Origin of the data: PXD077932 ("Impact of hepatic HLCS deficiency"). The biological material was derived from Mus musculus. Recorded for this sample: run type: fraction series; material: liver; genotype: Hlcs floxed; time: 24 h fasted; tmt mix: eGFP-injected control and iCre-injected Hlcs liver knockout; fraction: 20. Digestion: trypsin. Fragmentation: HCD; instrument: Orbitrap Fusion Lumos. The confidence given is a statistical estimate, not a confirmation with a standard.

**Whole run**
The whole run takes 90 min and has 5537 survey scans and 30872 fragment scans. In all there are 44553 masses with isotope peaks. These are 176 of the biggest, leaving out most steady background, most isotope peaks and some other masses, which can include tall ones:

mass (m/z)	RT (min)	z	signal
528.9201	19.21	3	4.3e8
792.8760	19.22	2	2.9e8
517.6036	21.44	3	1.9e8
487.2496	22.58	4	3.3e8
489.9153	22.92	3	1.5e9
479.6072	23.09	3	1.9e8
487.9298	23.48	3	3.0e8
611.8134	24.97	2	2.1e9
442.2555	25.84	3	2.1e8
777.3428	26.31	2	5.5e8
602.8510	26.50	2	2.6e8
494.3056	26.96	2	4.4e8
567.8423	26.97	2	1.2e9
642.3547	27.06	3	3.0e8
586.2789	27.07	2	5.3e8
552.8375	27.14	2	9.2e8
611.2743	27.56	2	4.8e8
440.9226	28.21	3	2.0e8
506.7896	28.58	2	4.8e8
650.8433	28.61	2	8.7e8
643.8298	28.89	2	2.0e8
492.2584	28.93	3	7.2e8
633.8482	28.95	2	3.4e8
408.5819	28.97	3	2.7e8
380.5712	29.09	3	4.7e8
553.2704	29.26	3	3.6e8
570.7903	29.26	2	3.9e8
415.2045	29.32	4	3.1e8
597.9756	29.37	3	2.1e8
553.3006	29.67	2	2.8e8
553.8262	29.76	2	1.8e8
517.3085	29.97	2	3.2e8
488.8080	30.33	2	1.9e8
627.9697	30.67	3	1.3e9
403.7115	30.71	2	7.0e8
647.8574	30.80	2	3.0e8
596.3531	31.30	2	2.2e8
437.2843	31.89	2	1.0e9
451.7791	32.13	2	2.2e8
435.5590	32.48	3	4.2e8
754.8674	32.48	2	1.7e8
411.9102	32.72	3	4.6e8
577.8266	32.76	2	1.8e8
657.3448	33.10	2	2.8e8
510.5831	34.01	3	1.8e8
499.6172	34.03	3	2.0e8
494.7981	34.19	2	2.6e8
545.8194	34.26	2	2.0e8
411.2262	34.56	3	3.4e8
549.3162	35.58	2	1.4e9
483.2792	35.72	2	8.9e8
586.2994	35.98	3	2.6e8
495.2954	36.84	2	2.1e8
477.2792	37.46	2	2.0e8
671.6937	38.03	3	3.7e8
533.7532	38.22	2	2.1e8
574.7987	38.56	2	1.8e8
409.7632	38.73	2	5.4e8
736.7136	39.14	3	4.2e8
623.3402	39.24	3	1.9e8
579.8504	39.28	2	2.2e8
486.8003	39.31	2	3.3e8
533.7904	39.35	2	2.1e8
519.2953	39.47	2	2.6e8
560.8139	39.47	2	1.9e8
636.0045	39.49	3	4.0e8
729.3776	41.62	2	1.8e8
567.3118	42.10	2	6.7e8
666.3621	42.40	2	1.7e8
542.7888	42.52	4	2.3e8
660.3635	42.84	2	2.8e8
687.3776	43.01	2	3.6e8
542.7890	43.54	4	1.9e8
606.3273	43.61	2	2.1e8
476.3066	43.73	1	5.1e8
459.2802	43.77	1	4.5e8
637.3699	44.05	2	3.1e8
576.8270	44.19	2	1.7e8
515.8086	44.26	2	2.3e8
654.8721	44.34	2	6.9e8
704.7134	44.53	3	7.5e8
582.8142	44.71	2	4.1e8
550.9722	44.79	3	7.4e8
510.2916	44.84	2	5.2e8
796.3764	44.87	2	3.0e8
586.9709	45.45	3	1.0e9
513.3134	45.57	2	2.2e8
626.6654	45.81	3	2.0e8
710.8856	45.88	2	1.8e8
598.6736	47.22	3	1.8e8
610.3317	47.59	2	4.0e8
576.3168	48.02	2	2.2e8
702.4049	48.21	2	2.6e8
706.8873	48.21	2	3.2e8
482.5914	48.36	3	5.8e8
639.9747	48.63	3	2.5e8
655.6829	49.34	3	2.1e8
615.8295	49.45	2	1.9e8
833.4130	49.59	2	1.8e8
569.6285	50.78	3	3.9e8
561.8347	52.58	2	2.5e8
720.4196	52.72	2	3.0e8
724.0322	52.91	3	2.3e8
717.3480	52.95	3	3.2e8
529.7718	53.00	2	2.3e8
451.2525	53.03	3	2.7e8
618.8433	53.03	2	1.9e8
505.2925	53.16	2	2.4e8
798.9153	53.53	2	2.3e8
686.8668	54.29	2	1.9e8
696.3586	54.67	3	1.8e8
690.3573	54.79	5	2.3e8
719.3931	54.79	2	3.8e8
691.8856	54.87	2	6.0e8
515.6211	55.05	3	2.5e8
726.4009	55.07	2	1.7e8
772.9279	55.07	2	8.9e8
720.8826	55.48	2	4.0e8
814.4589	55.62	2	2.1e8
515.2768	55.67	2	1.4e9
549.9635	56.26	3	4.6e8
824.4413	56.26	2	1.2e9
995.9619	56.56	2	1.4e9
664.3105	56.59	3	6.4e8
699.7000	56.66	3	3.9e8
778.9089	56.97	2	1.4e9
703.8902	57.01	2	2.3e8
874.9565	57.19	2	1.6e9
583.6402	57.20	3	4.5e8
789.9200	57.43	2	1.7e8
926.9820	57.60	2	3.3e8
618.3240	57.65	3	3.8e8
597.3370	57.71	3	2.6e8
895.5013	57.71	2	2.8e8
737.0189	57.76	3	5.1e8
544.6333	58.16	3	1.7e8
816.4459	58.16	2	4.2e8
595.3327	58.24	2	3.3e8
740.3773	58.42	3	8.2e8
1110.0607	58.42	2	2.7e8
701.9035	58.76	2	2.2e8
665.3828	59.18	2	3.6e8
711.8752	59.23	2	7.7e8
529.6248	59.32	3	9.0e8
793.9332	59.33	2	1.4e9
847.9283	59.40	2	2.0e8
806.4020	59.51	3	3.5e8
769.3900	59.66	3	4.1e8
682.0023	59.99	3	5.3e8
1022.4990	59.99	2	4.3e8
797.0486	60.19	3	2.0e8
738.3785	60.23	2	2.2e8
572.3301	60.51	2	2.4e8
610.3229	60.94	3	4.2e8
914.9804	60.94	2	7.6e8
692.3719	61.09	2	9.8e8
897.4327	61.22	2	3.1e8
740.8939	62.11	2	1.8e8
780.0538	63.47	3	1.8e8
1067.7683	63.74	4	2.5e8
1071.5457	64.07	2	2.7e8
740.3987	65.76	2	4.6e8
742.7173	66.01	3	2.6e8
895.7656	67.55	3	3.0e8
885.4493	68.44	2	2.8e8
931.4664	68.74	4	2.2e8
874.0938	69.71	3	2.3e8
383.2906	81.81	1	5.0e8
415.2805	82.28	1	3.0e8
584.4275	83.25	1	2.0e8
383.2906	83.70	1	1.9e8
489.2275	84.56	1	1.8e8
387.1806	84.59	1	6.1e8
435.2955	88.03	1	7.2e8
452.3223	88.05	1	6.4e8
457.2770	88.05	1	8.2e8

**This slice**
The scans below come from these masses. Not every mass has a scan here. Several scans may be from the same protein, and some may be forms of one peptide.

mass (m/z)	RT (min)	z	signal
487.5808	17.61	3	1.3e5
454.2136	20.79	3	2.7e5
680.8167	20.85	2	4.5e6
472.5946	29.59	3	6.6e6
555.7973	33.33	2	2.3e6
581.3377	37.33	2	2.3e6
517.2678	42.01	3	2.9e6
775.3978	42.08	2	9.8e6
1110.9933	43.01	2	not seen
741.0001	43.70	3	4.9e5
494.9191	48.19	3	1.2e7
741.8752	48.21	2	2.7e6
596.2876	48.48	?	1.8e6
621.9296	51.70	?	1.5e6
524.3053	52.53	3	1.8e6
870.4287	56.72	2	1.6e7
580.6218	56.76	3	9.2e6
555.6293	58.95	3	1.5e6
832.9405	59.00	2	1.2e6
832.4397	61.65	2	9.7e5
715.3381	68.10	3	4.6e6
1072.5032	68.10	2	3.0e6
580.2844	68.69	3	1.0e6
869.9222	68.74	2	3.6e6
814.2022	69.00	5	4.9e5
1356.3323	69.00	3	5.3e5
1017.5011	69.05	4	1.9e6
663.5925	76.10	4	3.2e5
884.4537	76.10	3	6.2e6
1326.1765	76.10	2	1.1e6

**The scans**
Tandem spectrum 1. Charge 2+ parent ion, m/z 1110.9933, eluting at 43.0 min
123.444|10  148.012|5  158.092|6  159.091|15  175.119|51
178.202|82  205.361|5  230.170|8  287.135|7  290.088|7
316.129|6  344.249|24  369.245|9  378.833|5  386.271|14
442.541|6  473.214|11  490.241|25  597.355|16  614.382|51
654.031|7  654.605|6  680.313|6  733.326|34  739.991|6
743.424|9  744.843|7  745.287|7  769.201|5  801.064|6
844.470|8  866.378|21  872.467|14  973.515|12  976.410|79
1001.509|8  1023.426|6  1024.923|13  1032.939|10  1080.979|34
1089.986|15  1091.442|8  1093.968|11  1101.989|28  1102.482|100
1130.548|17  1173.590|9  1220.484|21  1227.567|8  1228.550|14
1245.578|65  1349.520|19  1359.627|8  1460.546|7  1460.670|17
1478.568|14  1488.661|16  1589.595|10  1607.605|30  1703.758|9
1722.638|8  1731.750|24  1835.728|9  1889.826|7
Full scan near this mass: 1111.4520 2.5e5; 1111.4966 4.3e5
Rank 1: [+229.1629]-RLDEEEEDNEGGEWER
Estimated confidence: very high
From: Eukaryotic translation initiation factor 3 subunit C (Eif3c, Q8R1B4)
Fragment ions:
precursor-NH3++: 1102.482
y8+: 976.410
b8+: 1245.578
y1+: 175.119
b3+: 614.382
y6+: 733.326
y13+: 1607.605
precursor-H2O++: 1101.989
y3+: 490.241
b13+: 1731.750
b13++: 866.378
y10+: 1220.484
y11+: 1349.520
b7+: 1130.548
a10+: 1460.670
b10+: 1488.661
b3-NH3+: 597.355
W immonium: 159.091
y12+: 1478.568
b1+: 386.271
b5+: 872.467
b8-NH3+: 1228.550
a6+: 973.515
y3-NH3+: 473.214
y13-H2O+: 1589.595
b4+: 743.424
a13+: 1703.758
y15+: 1835.728
b8-H2O+: 1227.567
y14+: 1722.638
b9+: 1359.627
a5+: 844.470
y9+: 1091.442
whole tag: 230.170
b6+: 1001.509
b10++: 744.843
y2-NH3+: 287.135
y12-H2O+: 1460.546
int EW: 316.129
b9++: 680.313
y1-NH3+: 158.092

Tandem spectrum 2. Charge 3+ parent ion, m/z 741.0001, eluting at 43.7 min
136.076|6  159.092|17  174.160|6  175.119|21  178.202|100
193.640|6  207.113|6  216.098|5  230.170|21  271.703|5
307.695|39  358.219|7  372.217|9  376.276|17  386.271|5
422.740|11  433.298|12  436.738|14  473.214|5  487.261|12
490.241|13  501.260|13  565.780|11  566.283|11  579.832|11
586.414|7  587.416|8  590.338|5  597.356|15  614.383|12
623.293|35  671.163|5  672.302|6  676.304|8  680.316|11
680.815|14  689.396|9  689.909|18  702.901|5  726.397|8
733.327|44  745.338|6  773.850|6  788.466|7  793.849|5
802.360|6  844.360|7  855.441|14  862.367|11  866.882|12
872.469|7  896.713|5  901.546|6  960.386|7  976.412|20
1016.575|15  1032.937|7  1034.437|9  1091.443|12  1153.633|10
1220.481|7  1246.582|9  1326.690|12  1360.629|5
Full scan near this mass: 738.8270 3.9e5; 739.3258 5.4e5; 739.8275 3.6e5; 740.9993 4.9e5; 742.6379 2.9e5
The same neutral mass as scan 1, at another charge. Shared peaks include that scan's b5+, b9++, y1+, y3+, y6+, y8+, y9+ and y10+.
Rank 1: [+229.1629]-RLDEEEEDNEGGEWER
Estimated confidence: very high
From: Eukaryotic translation initiation factor 3 subunit C (Eif3c, Q8R1B4)
Fragment ions:
y6+: 733.327
b3++: 307.695
b8++: 623.293
y1+: 175.119
whole tag: 230.170
y8+: 976.412
W immonium: 159.092
b3-NH3+: 597.356
b9++ iso1: 680.815
b5-NH3+: 855.441
b5++: 436.738
b6++: 501.260
y3+: 490.241
y9+: 1091.443
b3+: 614.383
b7++ iso1: 566.283
y7+: 862.367
b7++: 565.780
b9++: 680.316
b4++: 372.217
b4-NH3+: 726.397
y5+: 676.304
y10+: 1220.481
b5+: 872.469
y7-H2O+: 844.360
b1++: 193.640
b1+: 386.271
y3-NH3+: 473.214

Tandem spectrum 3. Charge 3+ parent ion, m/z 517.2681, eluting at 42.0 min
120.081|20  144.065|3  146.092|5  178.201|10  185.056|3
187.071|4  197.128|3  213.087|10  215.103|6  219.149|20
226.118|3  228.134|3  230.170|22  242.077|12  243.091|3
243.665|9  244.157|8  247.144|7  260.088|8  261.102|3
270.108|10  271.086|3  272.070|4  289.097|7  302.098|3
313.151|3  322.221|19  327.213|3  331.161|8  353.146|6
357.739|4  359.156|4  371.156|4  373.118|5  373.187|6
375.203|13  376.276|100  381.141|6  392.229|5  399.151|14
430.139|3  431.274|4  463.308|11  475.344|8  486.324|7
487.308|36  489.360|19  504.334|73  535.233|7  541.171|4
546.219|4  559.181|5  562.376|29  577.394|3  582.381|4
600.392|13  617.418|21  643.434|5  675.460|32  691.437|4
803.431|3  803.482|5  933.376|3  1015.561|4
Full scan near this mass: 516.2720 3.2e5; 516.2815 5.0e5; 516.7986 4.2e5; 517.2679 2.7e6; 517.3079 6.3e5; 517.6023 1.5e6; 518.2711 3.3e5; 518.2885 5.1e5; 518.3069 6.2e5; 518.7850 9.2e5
Rank 1: FVQC[+57.0215]PDGELQK[+229.1629]
Estimated confidence: very high
From: RuvB-like 2 (Ruvbl2, Q9WTM5)
Fragment ions:
y1+: 376.276
y2+: 504.334
y2-NH3+: 487.308
whole tag: 230.170
y3+: 617.418
F immonium: 120.081
a2+: 219.149
int PDGE: 399.151
b3+: 375.203
y3-NH3+: 600.392
int PDG: 270.108
int PD: 213.087
y2-NH3++: 244.157
y2-H2O+: 486.324
b2+: 247.144
int QC[+57.0215]: 289.097
b4+: 535.233
int C[+57.0215]PD: 373.118
y5+: 803.482
y7+: 1015.561
int GE: 187.071
int VQ: 228.134
b8+: 933.376
int QC[+57.0215]-CO: 261.102
int C[+57.0215]PDG: 430.139
int DGE: 302.098

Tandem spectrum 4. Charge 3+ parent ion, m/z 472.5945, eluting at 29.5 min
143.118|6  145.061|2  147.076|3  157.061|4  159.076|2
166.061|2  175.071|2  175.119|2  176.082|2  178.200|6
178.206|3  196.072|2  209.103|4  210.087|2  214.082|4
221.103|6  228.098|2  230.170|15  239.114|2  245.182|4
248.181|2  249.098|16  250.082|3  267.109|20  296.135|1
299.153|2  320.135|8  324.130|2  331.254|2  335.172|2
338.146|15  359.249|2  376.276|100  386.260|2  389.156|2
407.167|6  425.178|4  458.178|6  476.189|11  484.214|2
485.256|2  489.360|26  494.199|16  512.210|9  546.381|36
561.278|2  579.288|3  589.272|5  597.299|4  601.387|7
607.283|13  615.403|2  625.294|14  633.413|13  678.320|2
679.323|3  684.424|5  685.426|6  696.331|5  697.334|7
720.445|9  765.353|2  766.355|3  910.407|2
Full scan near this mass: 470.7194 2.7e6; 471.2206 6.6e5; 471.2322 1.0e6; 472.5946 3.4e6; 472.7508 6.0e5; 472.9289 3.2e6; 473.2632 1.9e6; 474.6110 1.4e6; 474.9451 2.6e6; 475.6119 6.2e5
Rank 1: EHASSLASSGLK[+229.1629]
Estimated confidence: very high
From: ELKS/Rab6-interacting/CAST family member 1 (Erc1, Q99MI1)
Fragment ions:
y1+: 376.276
y3+: 546.381
y2+: 489.360
b2+: 267.109
b2-H2O+: 249.098
b5-H2O+: 494.199
whole tag: 230.170
b3+: 338.146
b6+: 625.294
y4+: 633.413
b6-H2O+: 607.283
b5+: 512.210
y5+: 720.445
b3-H2O+: 320.135
b4-H2O+: 407.167
b7+: 696.331
a6+: 597.299
int SS-H2O: 157.061
b4+: 425.178
y2++: 245.182
int HA: 209.103
int SS-CO: 147.076
b8-H2O+: 765.353
int AS: 159.076
int SG: 145.061
y4-H2O+: 615.403
a2+: 239.114
y1-NH3+: 359.249
b7-H2O+: 678.320
int SS: 175.071
a5+: 484.214
int HAS: 296.135

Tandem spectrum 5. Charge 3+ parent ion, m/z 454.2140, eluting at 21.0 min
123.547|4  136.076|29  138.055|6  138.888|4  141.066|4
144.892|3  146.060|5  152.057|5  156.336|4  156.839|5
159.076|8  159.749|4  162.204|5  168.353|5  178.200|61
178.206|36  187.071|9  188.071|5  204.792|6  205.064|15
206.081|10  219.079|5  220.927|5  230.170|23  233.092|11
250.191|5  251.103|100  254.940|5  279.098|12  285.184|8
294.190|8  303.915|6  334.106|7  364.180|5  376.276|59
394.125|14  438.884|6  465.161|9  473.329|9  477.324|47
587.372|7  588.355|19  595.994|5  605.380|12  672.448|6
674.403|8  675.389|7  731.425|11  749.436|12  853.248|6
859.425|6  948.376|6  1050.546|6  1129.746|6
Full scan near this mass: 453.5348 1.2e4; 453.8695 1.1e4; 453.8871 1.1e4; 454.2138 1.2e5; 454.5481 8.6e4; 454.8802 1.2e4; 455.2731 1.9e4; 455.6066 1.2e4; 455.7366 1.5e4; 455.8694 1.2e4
Rank 1: DYDAM[+15.9949]GSQTK[+229.1629]
Estimated confidence: very high
From: RuvB-like 2 (Ruvbl2, Q9WTM5)
Fragment ions:
a2+: 251.103
y1+: 376.276
y2+: 477.324
Y immonium: 136.076
whole tag: 230.170
y3-NH3+: 588.355
int M[+15.9949]G: 205.064
b3+: 394.125
b2+: 279.098
y3+: 605.380
y5+: 749.436
y5-H2O+: 731.425
int DA: 187.071
b4+: 465.161
y4-H2O+: 674.403
y3-H2O++: 294.190
int DA-CO: 159.076
y3-H2O+: 587.372
y4-NH3+: 675.389
int DAM[+15.9949]: 334.106
int AM[+15.9949]: 219.079

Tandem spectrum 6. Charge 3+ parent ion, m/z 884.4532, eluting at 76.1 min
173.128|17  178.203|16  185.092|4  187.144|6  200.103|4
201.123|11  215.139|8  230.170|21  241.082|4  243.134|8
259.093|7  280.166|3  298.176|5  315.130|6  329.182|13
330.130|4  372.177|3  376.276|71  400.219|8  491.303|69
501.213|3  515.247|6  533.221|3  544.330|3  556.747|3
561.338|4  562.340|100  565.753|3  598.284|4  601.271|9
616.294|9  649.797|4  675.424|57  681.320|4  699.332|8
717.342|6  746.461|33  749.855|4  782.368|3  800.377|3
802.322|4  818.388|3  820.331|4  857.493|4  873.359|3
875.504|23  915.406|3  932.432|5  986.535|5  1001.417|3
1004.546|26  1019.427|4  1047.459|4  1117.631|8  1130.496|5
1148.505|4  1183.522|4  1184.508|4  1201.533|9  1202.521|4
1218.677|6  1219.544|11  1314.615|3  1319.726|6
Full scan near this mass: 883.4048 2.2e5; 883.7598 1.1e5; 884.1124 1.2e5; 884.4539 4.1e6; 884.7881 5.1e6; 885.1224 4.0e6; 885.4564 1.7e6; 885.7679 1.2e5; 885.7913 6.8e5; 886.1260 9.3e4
Rank 1: SLQADTTNTDTALTTLEEALADK[+229.1629]
Estimated confidence: very high
From: ELKS/Rab6-interacting/CAST family member 1 (Erc1, Q99MI1)
Fragment ions:
y3+: 562.340
y1+: 376.276
y2+: 491.303
y4+: 675.424
y5+: 746.461
y7+: 1004.546
y6+: 875.504
whole tag: 230.170
a2+: 173.128
b3+: 329.182
b2+: 201.123
b12+: 1219.544
b12-H2O+: 1201.533
b6+: 616.294
b4+: 400.219
y8+: 1117.631
b7-H2O+: 699.332
int LE: 243.134
int LT: 215.139
int EE: 259.093
int LT-CO: 187.144
b7+: 717.342
int QAD: 315.130
y9+: 1218.677
y10+: 1319.726
b5+: 515.247
y7-H2O+: 986.535
b11-H2O+: 1130.496
b9+: 932.432
int EEA: 330.130
int EE-H2O: 241.082
y6-H2O+: 857.493
b12-NH3+: 1202.521
int QA: 200.103
b11+: 1148.505
b6-H2O+: 598.284
b10+: 1047.459
int LEE: 372.177
b9-NH3+: 915.406
b13-H2O+: 1314.615
y3-H2O+: 544.330

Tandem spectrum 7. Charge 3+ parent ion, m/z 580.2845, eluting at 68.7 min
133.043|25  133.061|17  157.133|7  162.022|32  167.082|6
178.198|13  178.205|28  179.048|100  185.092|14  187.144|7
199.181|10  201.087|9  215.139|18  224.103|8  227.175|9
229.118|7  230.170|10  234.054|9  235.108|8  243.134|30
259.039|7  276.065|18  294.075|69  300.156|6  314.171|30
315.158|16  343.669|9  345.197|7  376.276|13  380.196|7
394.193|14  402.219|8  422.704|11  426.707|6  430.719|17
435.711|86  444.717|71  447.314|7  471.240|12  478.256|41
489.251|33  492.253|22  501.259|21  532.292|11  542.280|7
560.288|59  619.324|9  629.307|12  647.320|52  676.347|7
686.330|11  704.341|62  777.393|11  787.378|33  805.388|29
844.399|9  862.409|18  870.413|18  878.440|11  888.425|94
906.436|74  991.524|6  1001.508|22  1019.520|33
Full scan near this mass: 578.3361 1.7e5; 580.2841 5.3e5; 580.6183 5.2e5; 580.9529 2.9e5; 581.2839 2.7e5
Rank 1: [+229.1629]-DGSASGTTLLEALDC[+57.0215]
Estimated confidence: very high
From: Elongation factor 1-alpha 1 (Eef1a1, P10126)
Fragment ions:
y1+: 179.048
b8-H2O+: 888.425
b8+: 906.436
y2+: 294.075
b6+: 704.341
b4+: 560.288
b5+: 647.320
b9+: 1019.520
b7-H2O+: 787.378
b3+: 489.251
int LEA: 314.171
int LE: 243.134
b7+: 805.388
C(cam) immonium: 133.043
b9-H2O+: 1001.508
y2-H2O+: 276.065
int TL: 215.139
b3-H2O+: 471.240
b5-H2O+: 629.307
a7+: 777.393
b6-H2O+: 686.330
a8+: 878.440
a4+: 532.292
int LL-CO: 199.181
whole tag: 230.170
a5+: 619.324
int EA: 201.087
int LL: 227.175
b2+: 402.219
b4-H2O+: 542.280
b1+: 345.197
int LD: 229.118
a6+: 676.347
int TL-CO: 187.144
int ALD: 300.156
a9+: 991.524

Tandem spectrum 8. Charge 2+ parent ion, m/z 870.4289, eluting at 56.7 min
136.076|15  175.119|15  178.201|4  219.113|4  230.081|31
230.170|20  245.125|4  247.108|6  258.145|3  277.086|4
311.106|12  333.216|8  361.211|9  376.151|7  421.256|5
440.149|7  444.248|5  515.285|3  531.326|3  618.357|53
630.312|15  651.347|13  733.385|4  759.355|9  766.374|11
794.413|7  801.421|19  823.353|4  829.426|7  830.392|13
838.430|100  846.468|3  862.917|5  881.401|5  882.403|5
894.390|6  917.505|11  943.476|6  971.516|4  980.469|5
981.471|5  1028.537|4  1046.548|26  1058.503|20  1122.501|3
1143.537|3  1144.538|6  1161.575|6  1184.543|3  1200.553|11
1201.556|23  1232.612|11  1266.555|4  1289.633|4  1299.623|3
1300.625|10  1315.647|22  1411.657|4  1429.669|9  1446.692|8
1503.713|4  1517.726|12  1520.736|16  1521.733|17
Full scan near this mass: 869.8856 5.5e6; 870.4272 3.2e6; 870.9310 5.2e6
Rank 1: [+229.1629]-MM[+15.9949]ADEALDSGLVSR
Estimated confidence: high
From: Delta(3,5)-Delta(2,4)-dienoyl-CoA isomerase, mitochondrial (Ech1, O35459)
Fragment ions:
precursor-CH4SO++: 838.430
y6+: 618.357
y10+: 1046.548
y13-CH4SO+: 1315.647
b8-CH4SO+: 1058.503
whole tag: 230.170
y1+: 175.119
b4-CH4SO+: 630.312
b6-CH4SO+: 830.392
y12+: 1232.612
y9+: 917.505
b5-CH4SO+: 759.355
b1+: 361.211
a1+: 333.216
y11+: 1161.575
y11-NH3+: 1144.538
b6+: 894.390
b7-CH4SO+: 943.476
b2-CH4SO+: 444.248
y2-NH3+: 245.125
y7+: 733.385
b5+: 823.353
b10+: 1266.555
y10-H2O+: 1028.537
b8+: 1122.501
y8+: 846.468
y5+: 531.326
int SGL: 258.145
b3-CH4SO+: 515.285

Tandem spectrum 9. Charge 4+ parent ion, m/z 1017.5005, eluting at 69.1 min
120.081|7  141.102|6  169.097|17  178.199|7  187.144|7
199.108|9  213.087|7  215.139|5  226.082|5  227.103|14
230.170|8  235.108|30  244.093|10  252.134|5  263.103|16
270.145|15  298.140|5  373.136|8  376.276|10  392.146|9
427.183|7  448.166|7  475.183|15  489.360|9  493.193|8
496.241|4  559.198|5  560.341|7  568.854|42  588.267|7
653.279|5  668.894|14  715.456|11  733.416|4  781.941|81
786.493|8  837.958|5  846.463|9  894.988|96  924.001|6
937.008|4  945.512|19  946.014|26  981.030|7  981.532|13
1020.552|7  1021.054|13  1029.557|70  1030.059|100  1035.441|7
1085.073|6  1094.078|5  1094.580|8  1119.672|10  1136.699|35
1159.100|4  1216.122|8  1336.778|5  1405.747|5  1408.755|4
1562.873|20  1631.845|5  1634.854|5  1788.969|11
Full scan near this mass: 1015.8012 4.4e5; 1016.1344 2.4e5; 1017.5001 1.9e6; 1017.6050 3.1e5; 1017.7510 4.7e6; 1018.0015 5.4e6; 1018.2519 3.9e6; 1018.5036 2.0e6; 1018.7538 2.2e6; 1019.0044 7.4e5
Rank 1: DFETLENWM[+15.9949]LQTLNEEPATPEPEAEPPRAPELK[+229.1629]
Estimated confidence: very high
From: Thioredoxin domain-containing protein 5 (Txndc5, Q91W90)
Fragment ions:
y17++ iso1: 1030.059
y14++: 894.988
y12++: 781.941
y17++: 1029.557
y8++: 568.854
y8+: 1136.699
a2+: 235.108
y15++ iso1: 946.014
y12+: 1562.873
y15++: 945.512
int PA: 169.097
b2+: 263.103
int PAT: 270.145
b4-H2O+: 475.183
y10++: 668.894
int EP: 227.103
y16++ iso1: 981.532
y17-NH3++: 1021.054
y4+: 715.456
y14+: 1788.969
y1+: 376.276
y8-NH3+: 1119.672
int EN: 244.093
int TP: 199.108
y13++: 846.463
b3+: 392.146
y2+: 489.360
int NEE: 373.136
y5+: 786.493
whole tag: 230.170
y18++ iso1: 1094.580
b4+: 493.193
int EEPA: 427.183
y16++: 981.030
b8+: 1035.441
y8-NH3++: 560.341
int TL-CO: 187.144
b5-H2O+: 588.267
F immonium: 120.081
int NWM[+15.9949]: 448.166
y17-H2O++: 1020.552
int PA-CO: 141.102
y18-H2O++: 1085.073
y10+: 1336.778
int EPA: 298.140
y18++: 1094.078
int PEPEAE: 653.279
int TL: 215.139
int PAT-H2O: 252.134
int EN-H2O: 226.082
int PATPE: 496.241
y11++: 733.416
y15-NH3++: 937.008

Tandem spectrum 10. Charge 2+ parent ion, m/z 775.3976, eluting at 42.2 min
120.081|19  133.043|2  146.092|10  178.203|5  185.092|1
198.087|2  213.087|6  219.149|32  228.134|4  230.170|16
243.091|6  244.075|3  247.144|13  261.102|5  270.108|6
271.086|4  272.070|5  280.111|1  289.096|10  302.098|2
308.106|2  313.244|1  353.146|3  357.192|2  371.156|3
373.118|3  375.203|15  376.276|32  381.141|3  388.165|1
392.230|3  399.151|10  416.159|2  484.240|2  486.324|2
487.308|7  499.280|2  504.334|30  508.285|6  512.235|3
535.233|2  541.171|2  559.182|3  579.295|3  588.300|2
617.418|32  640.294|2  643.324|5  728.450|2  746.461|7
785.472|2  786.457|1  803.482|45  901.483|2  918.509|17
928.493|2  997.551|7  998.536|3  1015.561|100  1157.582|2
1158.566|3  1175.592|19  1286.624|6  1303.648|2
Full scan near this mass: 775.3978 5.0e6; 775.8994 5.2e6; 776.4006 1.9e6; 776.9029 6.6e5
The same neutral mass as scan 3, in a different charge state and at about the same time. Shared peaks include scan 3's b2+, b3+, b4+, y1+, y2+, y3+, y5+ and y7+.
Rank 1: FVQC[+57.0215]PDGELQK[+229.1629]
Estimated confidence: very high
From: RuvB-like 2 (Ruvbl2, Q9WTM5)
Fragment ions:
y7+: 1015.561
y5+: 803.482
a2+: 219.149
y3+: 617.418
y1+: 376.276
y2+: 504.334
y8+: 1175.592
F immonium: 120.081
y6+: 918.509
whole tag: 230.170
b3+: 375.203
b2+: 247.144
int QC[+57.0215]: 289.096
int PDGE: 399.151
y2-NH3+: 487.308
y4+: 746.461
y7-H2O+: 997.551
y7++: 508.285
y9-NH3+: 1286.624
int PD: 213.087
int PDG: 270.108
y9-H2O++: 643.324
int QC[+57.0215]-CO: 261.102
int VQ: 228.134
int PDGEL: 512.235
y7-NH3+: 998.536
y8-NH3+: 1158.566
y8-H2O++: 579.295
int C[+57.0215]PD: 373.118
int PDGELQ: 640.294
C(cam) immonium: 133.043
y8++: 588.300
b4+: 535.233
int DGE: 302.098
y2-H2O+: 486.324
y4-H2O+: 728.450
y7-H2O++: 499.280
y8-H2O+: 1157.582
y9+: 1303.648
y6-NH3+: 901.483
b3-H2O+: 357.192
y5-H2O+: 785.472
y5-NH3+: 786.457
int PD-CO: 185.092
int VQC[+57.0215]: 388.165

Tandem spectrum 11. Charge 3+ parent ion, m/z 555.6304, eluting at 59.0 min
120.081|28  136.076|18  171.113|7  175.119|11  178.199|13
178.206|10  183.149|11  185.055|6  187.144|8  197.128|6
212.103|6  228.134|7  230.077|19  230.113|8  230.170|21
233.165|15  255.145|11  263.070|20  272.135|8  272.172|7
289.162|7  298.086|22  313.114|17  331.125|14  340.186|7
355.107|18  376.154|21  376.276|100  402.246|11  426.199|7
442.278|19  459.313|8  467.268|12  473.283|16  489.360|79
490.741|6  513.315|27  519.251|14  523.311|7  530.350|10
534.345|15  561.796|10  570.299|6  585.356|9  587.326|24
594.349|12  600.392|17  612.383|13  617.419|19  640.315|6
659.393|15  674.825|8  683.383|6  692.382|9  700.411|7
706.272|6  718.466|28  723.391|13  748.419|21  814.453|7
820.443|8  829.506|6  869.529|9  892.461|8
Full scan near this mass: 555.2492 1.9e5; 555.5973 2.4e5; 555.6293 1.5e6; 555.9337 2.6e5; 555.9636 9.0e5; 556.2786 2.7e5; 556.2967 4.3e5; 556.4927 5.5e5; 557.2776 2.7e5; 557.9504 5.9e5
Rank 1: DNTIM[+15.9949]DLQTQLK[+229.1629]
Estimated confidence: very high
From: ELKS/Rab6-interacting/CAST family member 1 (Erc1, Q99MI1)
Fragment ions:
y1+: 376.276
y2+: 489.360
y4+: 718.466
whole tag: 230.170
int IM[+15.9949]D: 376.154
b2+: 230.077
y3+: 617.419
b3-H2O+: 313.114
y3-NH3+: 600.392
b3+: 331.125
b4-H2O+: 426.199
y5-NH3+: 829.506
b6+: 706.272

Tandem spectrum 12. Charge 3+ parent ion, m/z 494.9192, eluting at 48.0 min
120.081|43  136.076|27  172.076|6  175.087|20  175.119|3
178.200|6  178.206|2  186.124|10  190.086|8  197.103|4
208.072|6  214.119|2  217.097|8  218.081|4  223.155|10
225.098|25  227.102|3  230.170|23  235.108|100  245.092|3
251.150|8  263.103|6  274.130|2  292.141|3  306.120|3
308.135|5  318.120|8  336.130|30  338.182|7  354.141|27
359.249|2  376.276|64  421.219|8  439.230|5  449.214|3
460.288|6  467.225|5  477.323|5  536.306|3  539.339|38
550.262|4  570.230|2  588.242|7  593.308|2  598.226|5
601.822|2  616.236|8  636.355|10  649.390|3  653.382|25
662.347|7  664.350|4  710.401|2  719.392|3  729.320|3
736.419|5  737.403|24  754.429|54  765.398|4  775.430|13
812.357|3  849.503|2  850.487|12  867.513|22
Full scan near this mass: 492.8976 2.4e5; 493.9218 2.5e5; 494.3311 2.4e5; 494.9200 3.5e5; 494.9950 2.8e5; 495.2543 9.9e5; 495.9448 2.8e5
Rank 1: DFESHITNYK[+229.1629]
Estimated confidence: very high
From: Eukaryotic translation initiation factor 3 subunit C (Eif3c, Q8R1B4)
Fragment ions:
a2+: 235.108
y1+: 376.276
y4+: 754.429
F immonium: 120.081
y2+: 539.339
int ESH-H2O: 336.130
int ESH: 354.141
Y immonium: 136.076
y3+: 653.382
int SH: 225.098
y4-NH3+: 737.403
whole tag: 230.170
y5+: 867.513
y5-NH3+: 850.487
int HI-CO: 223.155
y3-NH3+: 636.355
int HI: 251.150
b5+: 616.236
a5+: 588.242
int SHI: 338.182
b2+: 263.103
b5-H2O+: 598.226
int SHIT: 439.230
int ESHI: 467.225
y4-H2O+: 736.419
int SH-CO: 197.103
b7-H2O+: 812.357
b6+: 729.320
b2-H2O+: 245.092
y5-H2O+: 849.503
y8-H2O++: 601.822
y1-NH3+: 359.249

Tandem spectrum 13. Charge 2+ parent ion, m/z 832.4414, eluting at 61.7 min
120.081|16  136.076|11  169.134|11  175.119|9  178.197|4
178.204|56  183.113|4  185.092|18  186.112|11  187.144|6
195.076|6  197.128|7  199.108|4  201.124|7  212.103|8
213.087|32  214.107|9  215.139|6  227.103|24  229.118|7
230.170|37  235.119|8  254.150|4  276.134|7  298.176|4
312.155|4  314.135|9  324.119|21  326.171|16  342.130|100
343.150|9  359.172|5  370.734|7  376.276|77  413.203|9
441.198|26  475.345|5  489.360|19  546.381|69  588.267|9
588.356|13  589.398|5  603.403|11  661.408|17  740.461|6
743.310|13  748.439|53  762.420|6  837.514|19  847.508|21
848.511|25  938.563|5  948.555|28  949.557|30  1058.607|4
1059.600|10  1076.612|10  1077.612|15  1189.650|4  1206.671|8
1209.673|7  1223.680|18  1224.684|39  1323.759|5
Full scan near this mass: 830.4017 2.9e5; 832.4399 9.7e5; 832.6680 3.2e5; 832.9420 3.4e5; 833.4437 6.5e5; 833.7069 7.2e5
Rank 1: DPEVFQTVSDGLK[+229.1629]
Estimated confidence: very high
From: EH domain-containing protein 3 (Ehd3, Q9QXY6)
Fragment ions:
b3+: 342.130
y1+: 376.276
y3+: 546.381
y5+: 748.439
whole tag: 230.170
b2+: 213.087
y7+ iso1: 949.557
y7+: 948.555
b4+: 441.198
int PE: 227.103
y6+: 847.508
b3-H2O+: 324.119
y2+: 489.360
y9+: 1223.680
a2+: 185.092
y4+: 661.408
F immonium: 120.081
int PEV: 326.171
y8+: 1076.612
a4+: 413.203
a3+: 314.135
b5+: 588.267
int TV: 201.124
int EV: 229.118
int FQ: 276.134
b2-H2O+: 195.076
int TV-H2O: 183.113
int PE-CO: 199.108
y8-H2O+: 1058.607

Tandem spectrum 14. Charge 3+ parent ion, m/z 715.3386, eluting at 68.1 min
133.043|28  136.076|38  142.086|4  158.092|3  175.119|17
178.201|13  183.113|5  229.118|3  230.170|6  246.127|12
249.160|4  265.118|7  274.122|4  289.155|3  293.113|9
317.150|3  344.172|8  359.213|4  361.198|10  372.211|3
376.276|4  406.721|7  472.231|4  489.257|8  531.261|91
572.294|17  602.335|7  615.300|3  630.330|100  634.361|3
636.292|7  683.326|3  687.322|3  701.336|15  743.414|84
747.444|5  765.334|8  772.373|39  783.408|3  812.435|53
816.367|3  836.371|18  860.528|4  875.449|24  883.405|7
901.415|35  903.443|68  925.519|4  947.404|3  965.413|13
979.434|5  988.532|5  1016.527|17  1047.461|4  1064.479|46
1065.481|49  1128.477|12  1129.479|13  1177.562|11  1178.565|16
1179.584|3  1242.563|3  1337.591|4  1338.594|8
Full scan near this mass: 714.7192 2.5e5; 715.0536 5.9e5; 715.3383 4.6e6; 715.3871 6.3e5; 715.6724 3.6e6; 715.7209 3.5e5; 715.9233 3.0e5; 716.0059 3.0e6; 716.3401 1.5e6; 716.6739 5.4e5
Rank 1: [+229.1629]-EGDVLC[+57.0215]IYEAEM[+15.9949]QWR
Estimated confidence: very high
From: NADH dehydrogenase [ubiquinone] 1 beta subcomplex subunit 10 (Ndufb10, Q9DCS9)
Fragment ions:
b4+: 630.330
b3+: 531.261
b5+: 743.414
b6+: 903.443
y8-CH4SO+ iso1: 1065.481
y8-CH4SO+: 1064.479
y6-CH4SO+: 772.373
Y immonium: 136.076
y7-CH4SO+: 901.415
C(cam) immonium: 133.043
a6+: 875.449
y6+: 836.371
y1+: 175.119
b7+: 1016.527
y4-CH4SO+: 572.294
y9-CH4SO+ iso1: 1178.565
y5-CH4SO+: 701.336
y7+: 965.413
y8+ iso1: 1129.479
y8+: 1128.477
int LC[+57.0215]-CO: 246.127
y9-CH4SO+: 1177.562
y2+: 361.198
int YE: 293.113
y3+: 489.257
y2-NH3+: 344.172
y5+: 765.334
int YE-CO: 265.118
a4+: 602.335
y4+: 636.292
whole tag: 230.170
a7+: 988.532
int LC[+57.0215]: 274.122
b1+: 359.213
y10-CH4SO+: 1337.591
y3-NH3+: 472.231
y1-NH3+: 158.092
b8+: 1179.584
y7-H2O+: 947.404

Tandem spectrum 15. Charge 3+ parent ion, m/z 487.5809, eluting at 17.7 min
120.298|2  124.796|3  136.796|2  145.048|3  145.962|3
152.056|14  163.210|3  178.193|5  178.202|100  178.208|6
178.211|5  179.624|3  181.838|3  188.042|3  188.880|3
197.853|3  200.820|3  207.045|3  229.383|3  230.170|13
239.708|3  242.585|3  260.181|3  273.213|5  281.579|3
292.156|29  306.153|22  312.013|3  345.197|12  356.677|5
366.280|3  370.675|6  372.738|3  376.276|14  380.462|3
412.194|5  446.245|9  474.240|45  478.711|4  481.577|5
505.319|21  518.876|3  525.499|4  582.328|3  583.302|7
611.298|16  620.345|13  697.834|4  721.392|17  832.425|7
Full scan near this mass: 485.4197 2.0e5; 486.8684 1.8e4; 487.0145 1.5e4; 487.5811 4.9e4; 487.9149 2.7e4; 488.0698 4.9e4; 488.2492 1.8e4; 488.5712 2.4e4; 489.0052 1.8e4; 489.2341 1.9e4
Rank 1: [+229.1629]-DEHETDEK[+229.1629]
Estimated confidence: very high
From: U2 snRNP-associated SURP motif-containing protein (U2surp, Q6NV83)
Fragment ions:
b2+: 474.240
b3++: 306.153
y2+: 505.319
y4+: 721.392
b3+: 611.298
y1+: 376.276
whole tag: 230.170
y3+: 620.345
b1+: 345.197
a2+: 446.245
a3+: 583.302
y5-H2O+: 832.425
b4++: 370.675
precursor-H2O+++: 481.577
b5-H2O++: 412.194
b6++: 478.711

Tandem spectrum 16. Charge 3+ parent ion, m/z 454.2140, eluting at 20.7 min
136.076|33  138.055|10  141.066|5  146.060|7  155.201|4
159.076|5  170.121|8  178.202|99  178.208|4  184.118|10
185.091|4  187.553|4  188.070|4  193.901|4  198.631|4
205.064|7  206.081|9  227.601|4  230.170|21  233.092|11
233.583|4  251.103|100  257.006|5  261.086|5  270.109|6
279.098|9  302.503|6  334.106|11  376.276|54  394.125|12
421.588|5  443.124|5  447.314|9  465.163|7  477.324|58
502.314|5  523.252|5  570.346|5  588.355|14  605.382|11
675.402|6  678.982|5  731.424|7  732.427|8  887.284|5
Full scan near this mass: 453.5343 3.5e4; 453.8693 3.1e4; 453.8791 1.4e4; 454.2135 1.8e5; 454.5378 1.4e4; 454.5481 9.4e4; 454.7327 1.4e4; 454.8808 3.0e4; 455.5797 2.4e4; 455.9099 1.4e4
Same precursor as scan 5 and at about the same time. The peaks in common include scan 5's b2+, b3+, b4+, y1+, y2+ and y3+.
Rank 1: DYDAM[+15.9949]GSQTK[+229.1629]
Estimated confidence: very high
From: RuvB-like 2 (Ruvbl2, Q9WTM5)
Fragment ions:
a2+: 251.103
y2+: 477.324
y1+: 376.276
Y immonium: 136.076
whole tag: 230.170
y3-NH3+: 588.355
b3+: 394.125
int DAM[+15.9949]: 334.106
y3+: 605.382
b2+: 279.098
b4+: 465.163
int M[+15.9949]G: 205.064
y5-H2O+: 731.424
b2-H2O+: 261.086

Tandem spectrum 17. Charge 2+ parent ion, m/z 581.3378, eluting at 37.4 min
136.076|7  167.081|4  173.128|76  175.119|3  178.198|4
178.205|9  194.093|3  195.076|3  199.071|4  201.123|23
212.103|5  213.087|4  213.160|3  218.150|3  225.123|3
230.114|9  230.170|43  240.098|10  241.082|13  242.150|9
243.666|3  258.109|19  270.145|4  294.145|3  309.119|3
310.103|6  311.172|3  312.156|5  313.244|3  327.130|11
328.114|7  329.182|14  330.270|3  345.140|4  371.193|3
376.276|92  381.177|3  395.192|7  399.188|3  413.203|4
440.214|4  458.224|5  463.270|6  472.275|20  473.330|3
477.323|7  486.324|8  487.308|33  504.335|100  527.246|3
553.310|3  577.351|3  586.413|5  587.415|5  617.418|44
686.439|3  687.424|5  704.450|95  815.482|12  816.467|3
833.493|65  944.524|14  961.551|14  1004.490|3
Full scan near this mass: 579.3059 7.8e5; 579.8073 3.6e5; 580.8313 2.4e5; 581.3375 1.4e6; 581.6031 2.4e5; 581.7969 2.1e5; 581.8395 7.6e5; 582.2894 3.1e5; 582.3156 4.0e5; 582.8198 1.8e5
Rank 1: SLQESLQK[+229.1629]
Estimated confidence: very high
From: Rho-associated protein kinase 1 (Rock1, P70335)
Fragment ions:
y2+: 504.335
y4+: 704.450
y1+: 376.276
a2+: 173.128
y5+: 833.493
y3+: 617.418
whole tag: 230.170
y2-NH3+: 487.308
b2+: 201.123
y6-H2O++: 472.275
int QE: 258.109
b3+: 329.182
y6+: 961.551
y6-NH3+: 944.524
y5-H2O+: 815.482
int QES-H2O: 327.130
int QE-H2O: 240.098
int QE-CO: 230.114
int LQ: 242.150
y2-H2O+: 486.324
b4+: 458.224
b3-NH3+: 312.156
y4-NH3+: 687.424
int QES: 345.140
b4-H2O+: 440.214
int LQE: 371.193
y4-H2O+: 686.439
b3-H2O+: 311.172
b5-H2O+: 527.246
y5-NH3+: 816.467

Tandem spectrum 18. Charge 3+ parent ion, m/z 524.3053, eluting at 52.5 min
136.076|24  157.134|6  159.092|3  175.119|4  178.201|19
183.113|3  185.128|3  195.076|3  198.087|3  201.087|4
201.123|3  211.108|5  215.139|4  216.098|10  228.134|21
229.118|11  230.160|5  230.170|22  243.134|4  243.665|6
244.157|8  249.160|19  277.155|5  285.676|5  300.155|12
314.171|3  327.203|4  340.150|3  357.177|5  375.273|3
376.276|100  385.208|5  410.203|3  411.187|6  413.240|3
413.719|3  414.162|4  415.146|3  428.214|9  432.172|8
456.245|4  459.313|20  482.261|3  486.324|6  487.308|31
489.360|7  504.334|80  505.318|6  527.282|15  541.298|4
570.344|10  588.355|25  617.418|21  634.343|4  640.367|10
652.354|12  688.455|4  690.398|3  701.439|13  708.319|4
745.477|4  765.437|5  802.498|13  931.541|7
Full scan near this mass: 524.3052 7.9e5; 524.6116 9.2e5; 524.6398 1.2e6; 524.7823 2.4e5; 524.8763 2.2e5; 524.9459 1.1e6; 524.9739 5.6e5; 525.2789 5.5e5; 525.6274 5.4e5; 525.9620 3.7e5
Rank 1: [+229.1629]-AFAYSNALQK[+229.1629]
Estimated confidence: moderate
From: Expressed sequence AU041133 (AU041133, A0A0J9YVH3), if the peptide is right
Fragment ions:
y1+: 376.276
y2+: 504.334
y2-NH3+: 487.308
Y immonium: 136.076
whole tag: 230.170
y3+: 617.418
y5+: 802.498
y2-NH3++: 244.157
y2-H2O+: 486.324
int AL-CO: 157.134
y4+: 688.455
int AL: 185.128

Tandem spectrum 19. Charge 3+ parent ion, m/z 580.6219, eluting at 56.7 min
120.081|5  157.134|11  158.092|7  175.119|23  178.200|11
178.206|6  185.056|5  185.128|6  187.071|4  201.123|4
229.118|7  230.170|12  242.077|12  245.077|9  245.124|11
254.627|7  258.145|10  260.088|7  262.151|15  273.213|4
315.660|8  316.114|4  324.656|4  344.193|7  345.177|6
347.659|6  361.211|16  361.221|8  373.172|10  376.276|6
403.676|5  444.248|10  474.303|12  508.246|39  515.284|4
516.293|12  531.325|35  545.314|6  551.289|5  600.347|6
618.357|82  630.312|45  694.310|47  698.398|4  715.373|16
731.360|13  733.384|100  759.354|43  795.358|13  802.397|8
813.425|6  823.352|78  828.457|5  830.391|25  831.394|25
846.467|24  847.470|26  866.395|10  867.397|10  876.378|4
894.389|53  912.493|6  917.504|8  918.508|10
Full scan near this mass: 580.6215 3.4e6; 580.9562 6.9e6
The same neutral mass as scan 8, at another charge and at about the same time. Recurring here: scan 8's b5+, b6+, y1+, y5+, y6+, y7+, y8+ and y9+.
Rank 1: [+229.1629]-MM[+15.9949]ADEALDSGLVSR
Estimated confidence: very high
From: Delta(3,5)-Delta(2,4)-dienoyl-CoA isomerase, mitochondrial (Ech1, O35459)
Fragment ions:
y7+: 733.384
y6+: 618.357
b5+: 823.352
b6+: 894.389
b4+: 694.310
b4-CH4SO+: 630.312
b5-CH4SO+: 759.354
b2+: 508.246
y5+: 531.325
y8+ iso1: 847.470
b6-CH4SO+ iso1: 831.394
b6-CH4SO+: 830.391
y8+: 846.467
y1+: 175.119
b1+: 361.211
y7-H2O+: 715.373
y2+: 262.151
a5+: 795.358
y4+: 474.303
whole tag: 230.170
int DSG-H2O: 242.077
y2-NH3+: 245.124
int AL-CO: 157.134
a6+ iso1: 867.397
int LDSG: 373.172
int SGL: 258.145
b2-CH4SO+: 444.248
a6+: 866.395
int DE: 245.077
y3+: 361.221
y9+: 917.504
y3-NH3+: 344.193
int DSG: 260.088
y1-NH3+: 158.092
int LD: 229.118
y6-H2O+: 600.347
int AL: 185.128
a3+: 551.289
y8-H2O+: 828.457
int ADE: 316.114
int AD: 187.071
b3-CH4SO+: 515.284
b6-H2O+: 876.378
int LD-CO: 201.123

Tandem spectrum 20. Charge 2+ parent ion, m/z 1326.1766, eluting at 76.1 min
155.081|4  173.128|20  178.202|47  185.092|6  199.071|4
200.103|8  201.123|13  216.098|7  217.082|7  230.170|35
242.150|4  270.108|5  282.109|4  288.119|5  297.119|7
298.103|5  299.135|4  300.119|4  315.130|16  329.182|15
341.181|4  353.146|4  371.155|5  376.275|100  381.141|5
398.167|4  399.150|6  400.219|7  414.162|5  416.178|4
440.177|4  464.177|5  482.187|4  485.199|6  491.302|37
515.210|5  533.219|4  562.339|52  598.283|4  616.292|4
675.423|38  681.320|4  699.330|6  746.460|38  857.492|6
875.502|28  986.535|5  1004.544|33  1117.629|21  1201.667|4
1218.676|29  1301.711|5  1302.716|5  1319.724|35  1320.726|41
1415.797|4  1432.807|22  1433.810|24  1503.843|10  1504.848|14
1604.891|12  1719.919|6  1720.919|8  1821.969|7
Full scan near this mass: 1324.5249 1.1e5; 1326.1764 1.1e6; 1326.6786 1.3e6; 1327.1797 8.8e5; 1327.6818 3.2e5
Same neutral mass as scan 6, at another charge and at about the same time. Shared peaks include that scan's y3+, y4+, y5+, y6+, y7+, y8+, y9+ and y10+.
Rank 1: SLQADTTNTDTALTTLEEALADK[+229.1629]
Estimated confidence: very high
From: ELKS/Rab6-interacting/CAST family member 1 (Erc1, Q99MI1)
Fragment ions:
y1+: 376.275
y3+: 562.339
y10+ iso1: 1320.726
y4+: 675.423
y5+: 746.460
y2+: 491.302
y10+: 1319.724
whole tag: 230.170
y7+: 1004.544
y9+: 1218.676
y6+: 875.502
y11+ iso1: 1433.810
y11+: 1432.807
y8+: 1117.629
a2+: 173.128
int QAD: 315.130
b3+: 329.182
y12+ iso1: 1504.848
b2+: 201.123
y13+: 1604.891
y12+: 1503.843
y14+ iso1: 1720.919
int QA: 200.103
int TN: 216.098
int DT: 217.082
b4+: 400.219
y14+: 1719.919
y6-H2O+: 857.492
b7-H2O+: 699.330
int ADT-H2O: 270.108
y7-H2O+: 986.535
y10-H2O+ iso1: 1302.716
y10-H2O+: 1301.711
int ADT: 288.119
int QADT: 416.178
b6-H2O+: 598.283
b6+: 616.292
int LQ: 242.150
int DT-H2O: 199.071

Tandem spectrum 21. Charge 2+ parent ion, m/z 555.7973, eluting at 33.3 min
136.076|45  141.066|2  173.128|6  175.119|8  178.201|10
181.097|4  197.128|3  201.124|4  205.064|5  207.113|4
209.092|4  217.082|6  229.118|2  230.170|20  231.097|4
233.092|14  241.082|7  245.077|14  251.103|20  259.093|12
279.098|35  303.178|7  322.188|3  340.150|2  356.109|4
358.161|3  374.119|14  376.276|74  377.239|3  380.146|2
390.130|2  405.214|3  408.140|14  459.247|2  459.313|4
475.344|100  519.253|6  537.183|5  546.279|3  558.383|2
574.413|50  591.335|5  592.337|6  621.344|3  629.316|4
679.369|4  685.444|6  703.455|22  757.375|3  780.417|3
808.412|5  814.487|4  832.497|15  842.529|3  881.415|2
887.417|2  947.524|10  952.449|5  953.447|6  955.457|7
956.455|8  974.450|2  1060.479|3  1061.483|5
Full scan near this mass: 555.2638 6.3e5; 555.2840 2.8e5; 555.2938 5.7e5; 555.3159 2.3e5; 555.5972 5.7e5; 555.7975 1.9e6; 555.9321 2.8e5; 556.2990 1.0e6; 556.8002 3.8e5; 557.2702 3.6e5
Rank 1: YDEEVVK[+229.1629]
Estimated confidence: very high
From: C-Jun-amino-terminal kinase-interacting protein 4 (Spag9, Q58A65) (or a close relative)
Fragment ions:
y2+: 475.344
y1+: 376.276
y3+: 574.413
Y immonium: 136.076
b2+: 279.098
y4+: 703.455
whole tag: 230.170
a2+: 251.103
y5+: 832.497
b3+: 408.140
int DE: 245.077
int DEE: 374.119
int EE: 259.093
y6+: 947.524
int EE-H2O: 241.082
int DE-CO: 217.082
y4-H2O+: 685.444
b4+: 537.183
int EV-CO: 201.124
int EE-CO: 231.097
int DEE-H2O: 356.109
y5-H2O+: 814.487
int EEV: 358.161
int EEV-H2O: 340.150
int EV: 229.118
b3-H2O+: 390.130
a3+: 380.146

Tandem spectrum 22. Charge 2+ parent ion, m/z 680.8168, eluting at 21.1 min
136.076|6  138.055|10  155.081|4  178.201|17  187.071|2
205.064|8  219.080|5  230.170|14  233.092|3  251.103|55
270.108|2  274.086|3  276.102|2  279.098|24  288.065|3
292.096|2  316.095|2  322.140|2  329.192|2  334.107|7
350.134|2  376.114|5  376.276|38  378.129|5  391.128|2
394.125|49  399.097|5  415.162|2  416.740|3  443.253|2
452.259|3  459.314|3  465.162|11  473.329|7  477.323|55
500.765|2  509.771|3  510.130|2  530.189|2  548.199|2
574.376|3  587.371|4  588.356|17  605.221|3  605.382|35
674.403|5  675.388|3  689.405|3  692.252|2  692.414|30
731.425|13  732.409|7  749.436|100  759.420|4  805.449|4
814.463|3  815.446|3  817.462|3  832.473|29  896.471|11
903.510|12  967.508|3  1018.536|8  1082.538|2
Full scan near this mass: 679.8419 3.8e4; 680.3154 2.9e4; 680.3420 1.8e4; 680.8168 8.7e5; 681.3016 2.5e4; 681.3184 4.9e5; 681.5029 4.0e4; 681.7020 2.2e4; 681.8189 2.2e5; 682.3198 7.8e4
Same neutral mass as scan 5, at another charge and at about the same time. Recurring here: that scan's b2+, b3+, b4+, y1+, y2+, y3+ and y5+.
Rank 1: DYDAM[+15.9949]GSQTK[+229.1629]
Estimated confidence: very high
From: RuvB-like 2 (Ruvbl2, Q9WTM5)
Fragment ions:
y5+: 749.436
a2+: 251.103
y2+: 477.323
b3+: 394.125
y1+: 376.276
y3+: 605.382
y4+: 692.414
y6-CH4SO+: 832.473
b2+: 279.098
y3-NH3+: 588.356
whole tag: 230.170
y5-H2O+: 731.425
y7-CH4SO+: 903.510
y6+: 896.471
b4+: 465.162
int M[+15.9949]G: 205.064
y8-CH4SO+: 1018.536
y5-NH3+: 732.409
int DAM[+15.9949]: 334.107
Y immonium: 136.076
int AM[+15.9949]: 219.080
b3-H2O+: 376.114
y4-H2O+: 674.403
y3-H2O+: 587.371
y2-H2O+: 459.314
y4-NH3+: 675.388
int M[+15.9949]GS-H2O: 274.086
y7+: 967.508
b6-CH4SO+: 605.221
y8+: 1082.538
b7-CH4SO+: 692.252
b5-CH4SO+: 548.199
int YDA: 350.134
int AM[+15.9949]G: 276.102
int M[+15.9949]GS: 292.096
int DA: 187.071
int DAM[+15.9949]G: 391.128

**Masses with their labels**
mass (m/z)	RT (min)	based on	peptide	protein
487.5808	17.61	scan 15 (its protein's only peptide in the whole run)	[+229.1629]-DEHETDEK[+229.1629]	U2surp (rests on one peptide)
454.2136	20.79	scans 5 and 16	DYDAM[+15.9949]GSQTK[+229.1629]	Ruvbl2
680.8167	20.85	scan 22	DYDAM[+15.9949]GSQTK[+229.1629]	Ruvbl2
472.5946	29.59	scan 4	EHASSLASSGLK[+229.1629]	Erc1
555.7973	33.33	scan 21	YDEEVVK[+229.1629]	Spag9 (or a close relative)
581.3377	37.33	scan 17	SLQESLQK[+229.1629]	Rock1
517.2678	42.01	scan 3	FVQC[+57.0215]PDGELQK[+229.1629]	Ruvbl2
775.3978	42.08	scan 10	FVQC[+57.0215]PDGELQK[+229.1629]	Ruvbl2
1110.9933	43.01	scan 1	[+229.1629]-RLDEEEEDNEGGEWER	Eif3c
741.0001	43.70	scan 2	[+229.1629]-RLDEEEEDNEGGEWER	Eif3c
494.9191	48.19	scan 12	DFESHITNYK[+229.1629]	Eif3c
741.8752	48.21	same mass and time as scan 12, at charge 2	DFESHITNYK[+229.1629]	Eif3c
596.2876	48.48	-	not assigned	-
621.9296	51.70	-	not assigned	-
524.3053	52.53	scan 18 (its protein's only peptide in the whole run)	[+229.1629]-AFAYSNALQK[+229.1629] (uncertain)	Expressed sequence AU041133 (A0A0J9YVH3), if the peptide is right (rests on one peptide)
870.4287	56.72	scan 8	[+229.1629]-MM[+15.9949]ADEALDSGLVSR	Ech1
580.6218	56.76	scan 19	[+229.1629]-MM[+15.9949]ADEALDSGLVSR	Ech1
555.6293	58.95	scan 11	DNTIM[+15.9949]DLQTQLK[+229.1629]	Erc1
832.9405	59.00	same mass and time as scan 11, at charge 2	DNTIM[+15.9949]DLQTQLK[+229.1629]	Erc1
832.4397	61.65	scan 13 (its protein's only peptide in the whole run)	DPEVFQTVSDGLK[+229.1629]	Ehd3 (rests on one peptide)
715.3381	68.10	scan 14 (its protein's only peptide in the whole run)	[+229.1629]-EGDVLC[+57.0215]IYEAEM[+15.9949]QWR	Ndufb10 (rests on one peptide)
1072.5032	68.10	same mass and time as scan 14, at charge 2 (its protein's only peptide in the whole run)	[+229.1629]-EGDVLC[+57.0215]IYEAEM[+15.9949]QWR	Ndufb10 (rests on one peptide)
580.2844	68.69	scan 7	[+229.1629]-DGSASGTTLLEALDC[+57.0215]	Eef1a1
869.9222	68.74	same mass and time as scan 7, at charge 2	[+229.1629]-DGSASGTTLLEALDC[+57.0215]	Eef1a1
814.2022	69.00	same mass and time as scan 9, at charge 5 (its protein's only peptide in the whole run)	DFETLENWM[+15.9949]LQTLNEEPATPEPEAEPPRAPELK[+229.1629]	Txndc5 (rests on one peptide)
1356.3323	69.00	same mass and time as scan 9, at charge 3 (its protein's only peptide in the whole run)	DFETLENWM[+15.9949]LQTLNEEPATPEPEAEPPRAPELK[+229.1629]	Txndc5 (rests on one peptide)
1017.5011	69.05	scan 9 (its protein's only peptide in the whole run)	DFETLENWM[+15.9949]LQTLNEEPATPEPEAEPPRAPELK[+229.1629]	Txndc5 (rests on one peptide)
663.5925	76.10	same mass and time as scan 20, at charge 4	SLQADTTNTDTALTTLEEALADK[+229.1629]	Erc1
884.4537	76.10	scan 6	SLQADTTNTDTALTTLEEALADK[+229.1629]	Erc1
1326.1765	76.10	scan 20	SLQADTTNTDTALTTLEEALADK[+229.1629]	Erc1

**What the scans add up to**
- Scans 1, 2 and 12: 2 peptides of Eukaryotic translation initiation factor 3 subunit C (Eif3c, Q8R1B4). These scans cover residues 151-160 and 286-301 of its 911 residues.
- Scans 3, 5, 10, 16 and 22: 2 peptides of RuvB-like 2 (Ruvbl2, Q9WTM5). These scans cover residues 214-234 of its 463 residues.
- Scans 4, 6, 11 and 20: 3 peptides of ELKS/Rab6-interacting/CAST family member 1 (Erc1, Q99MI1). These scans cover residues 148-159, 603-625 and 680-691 of its 1120 residues.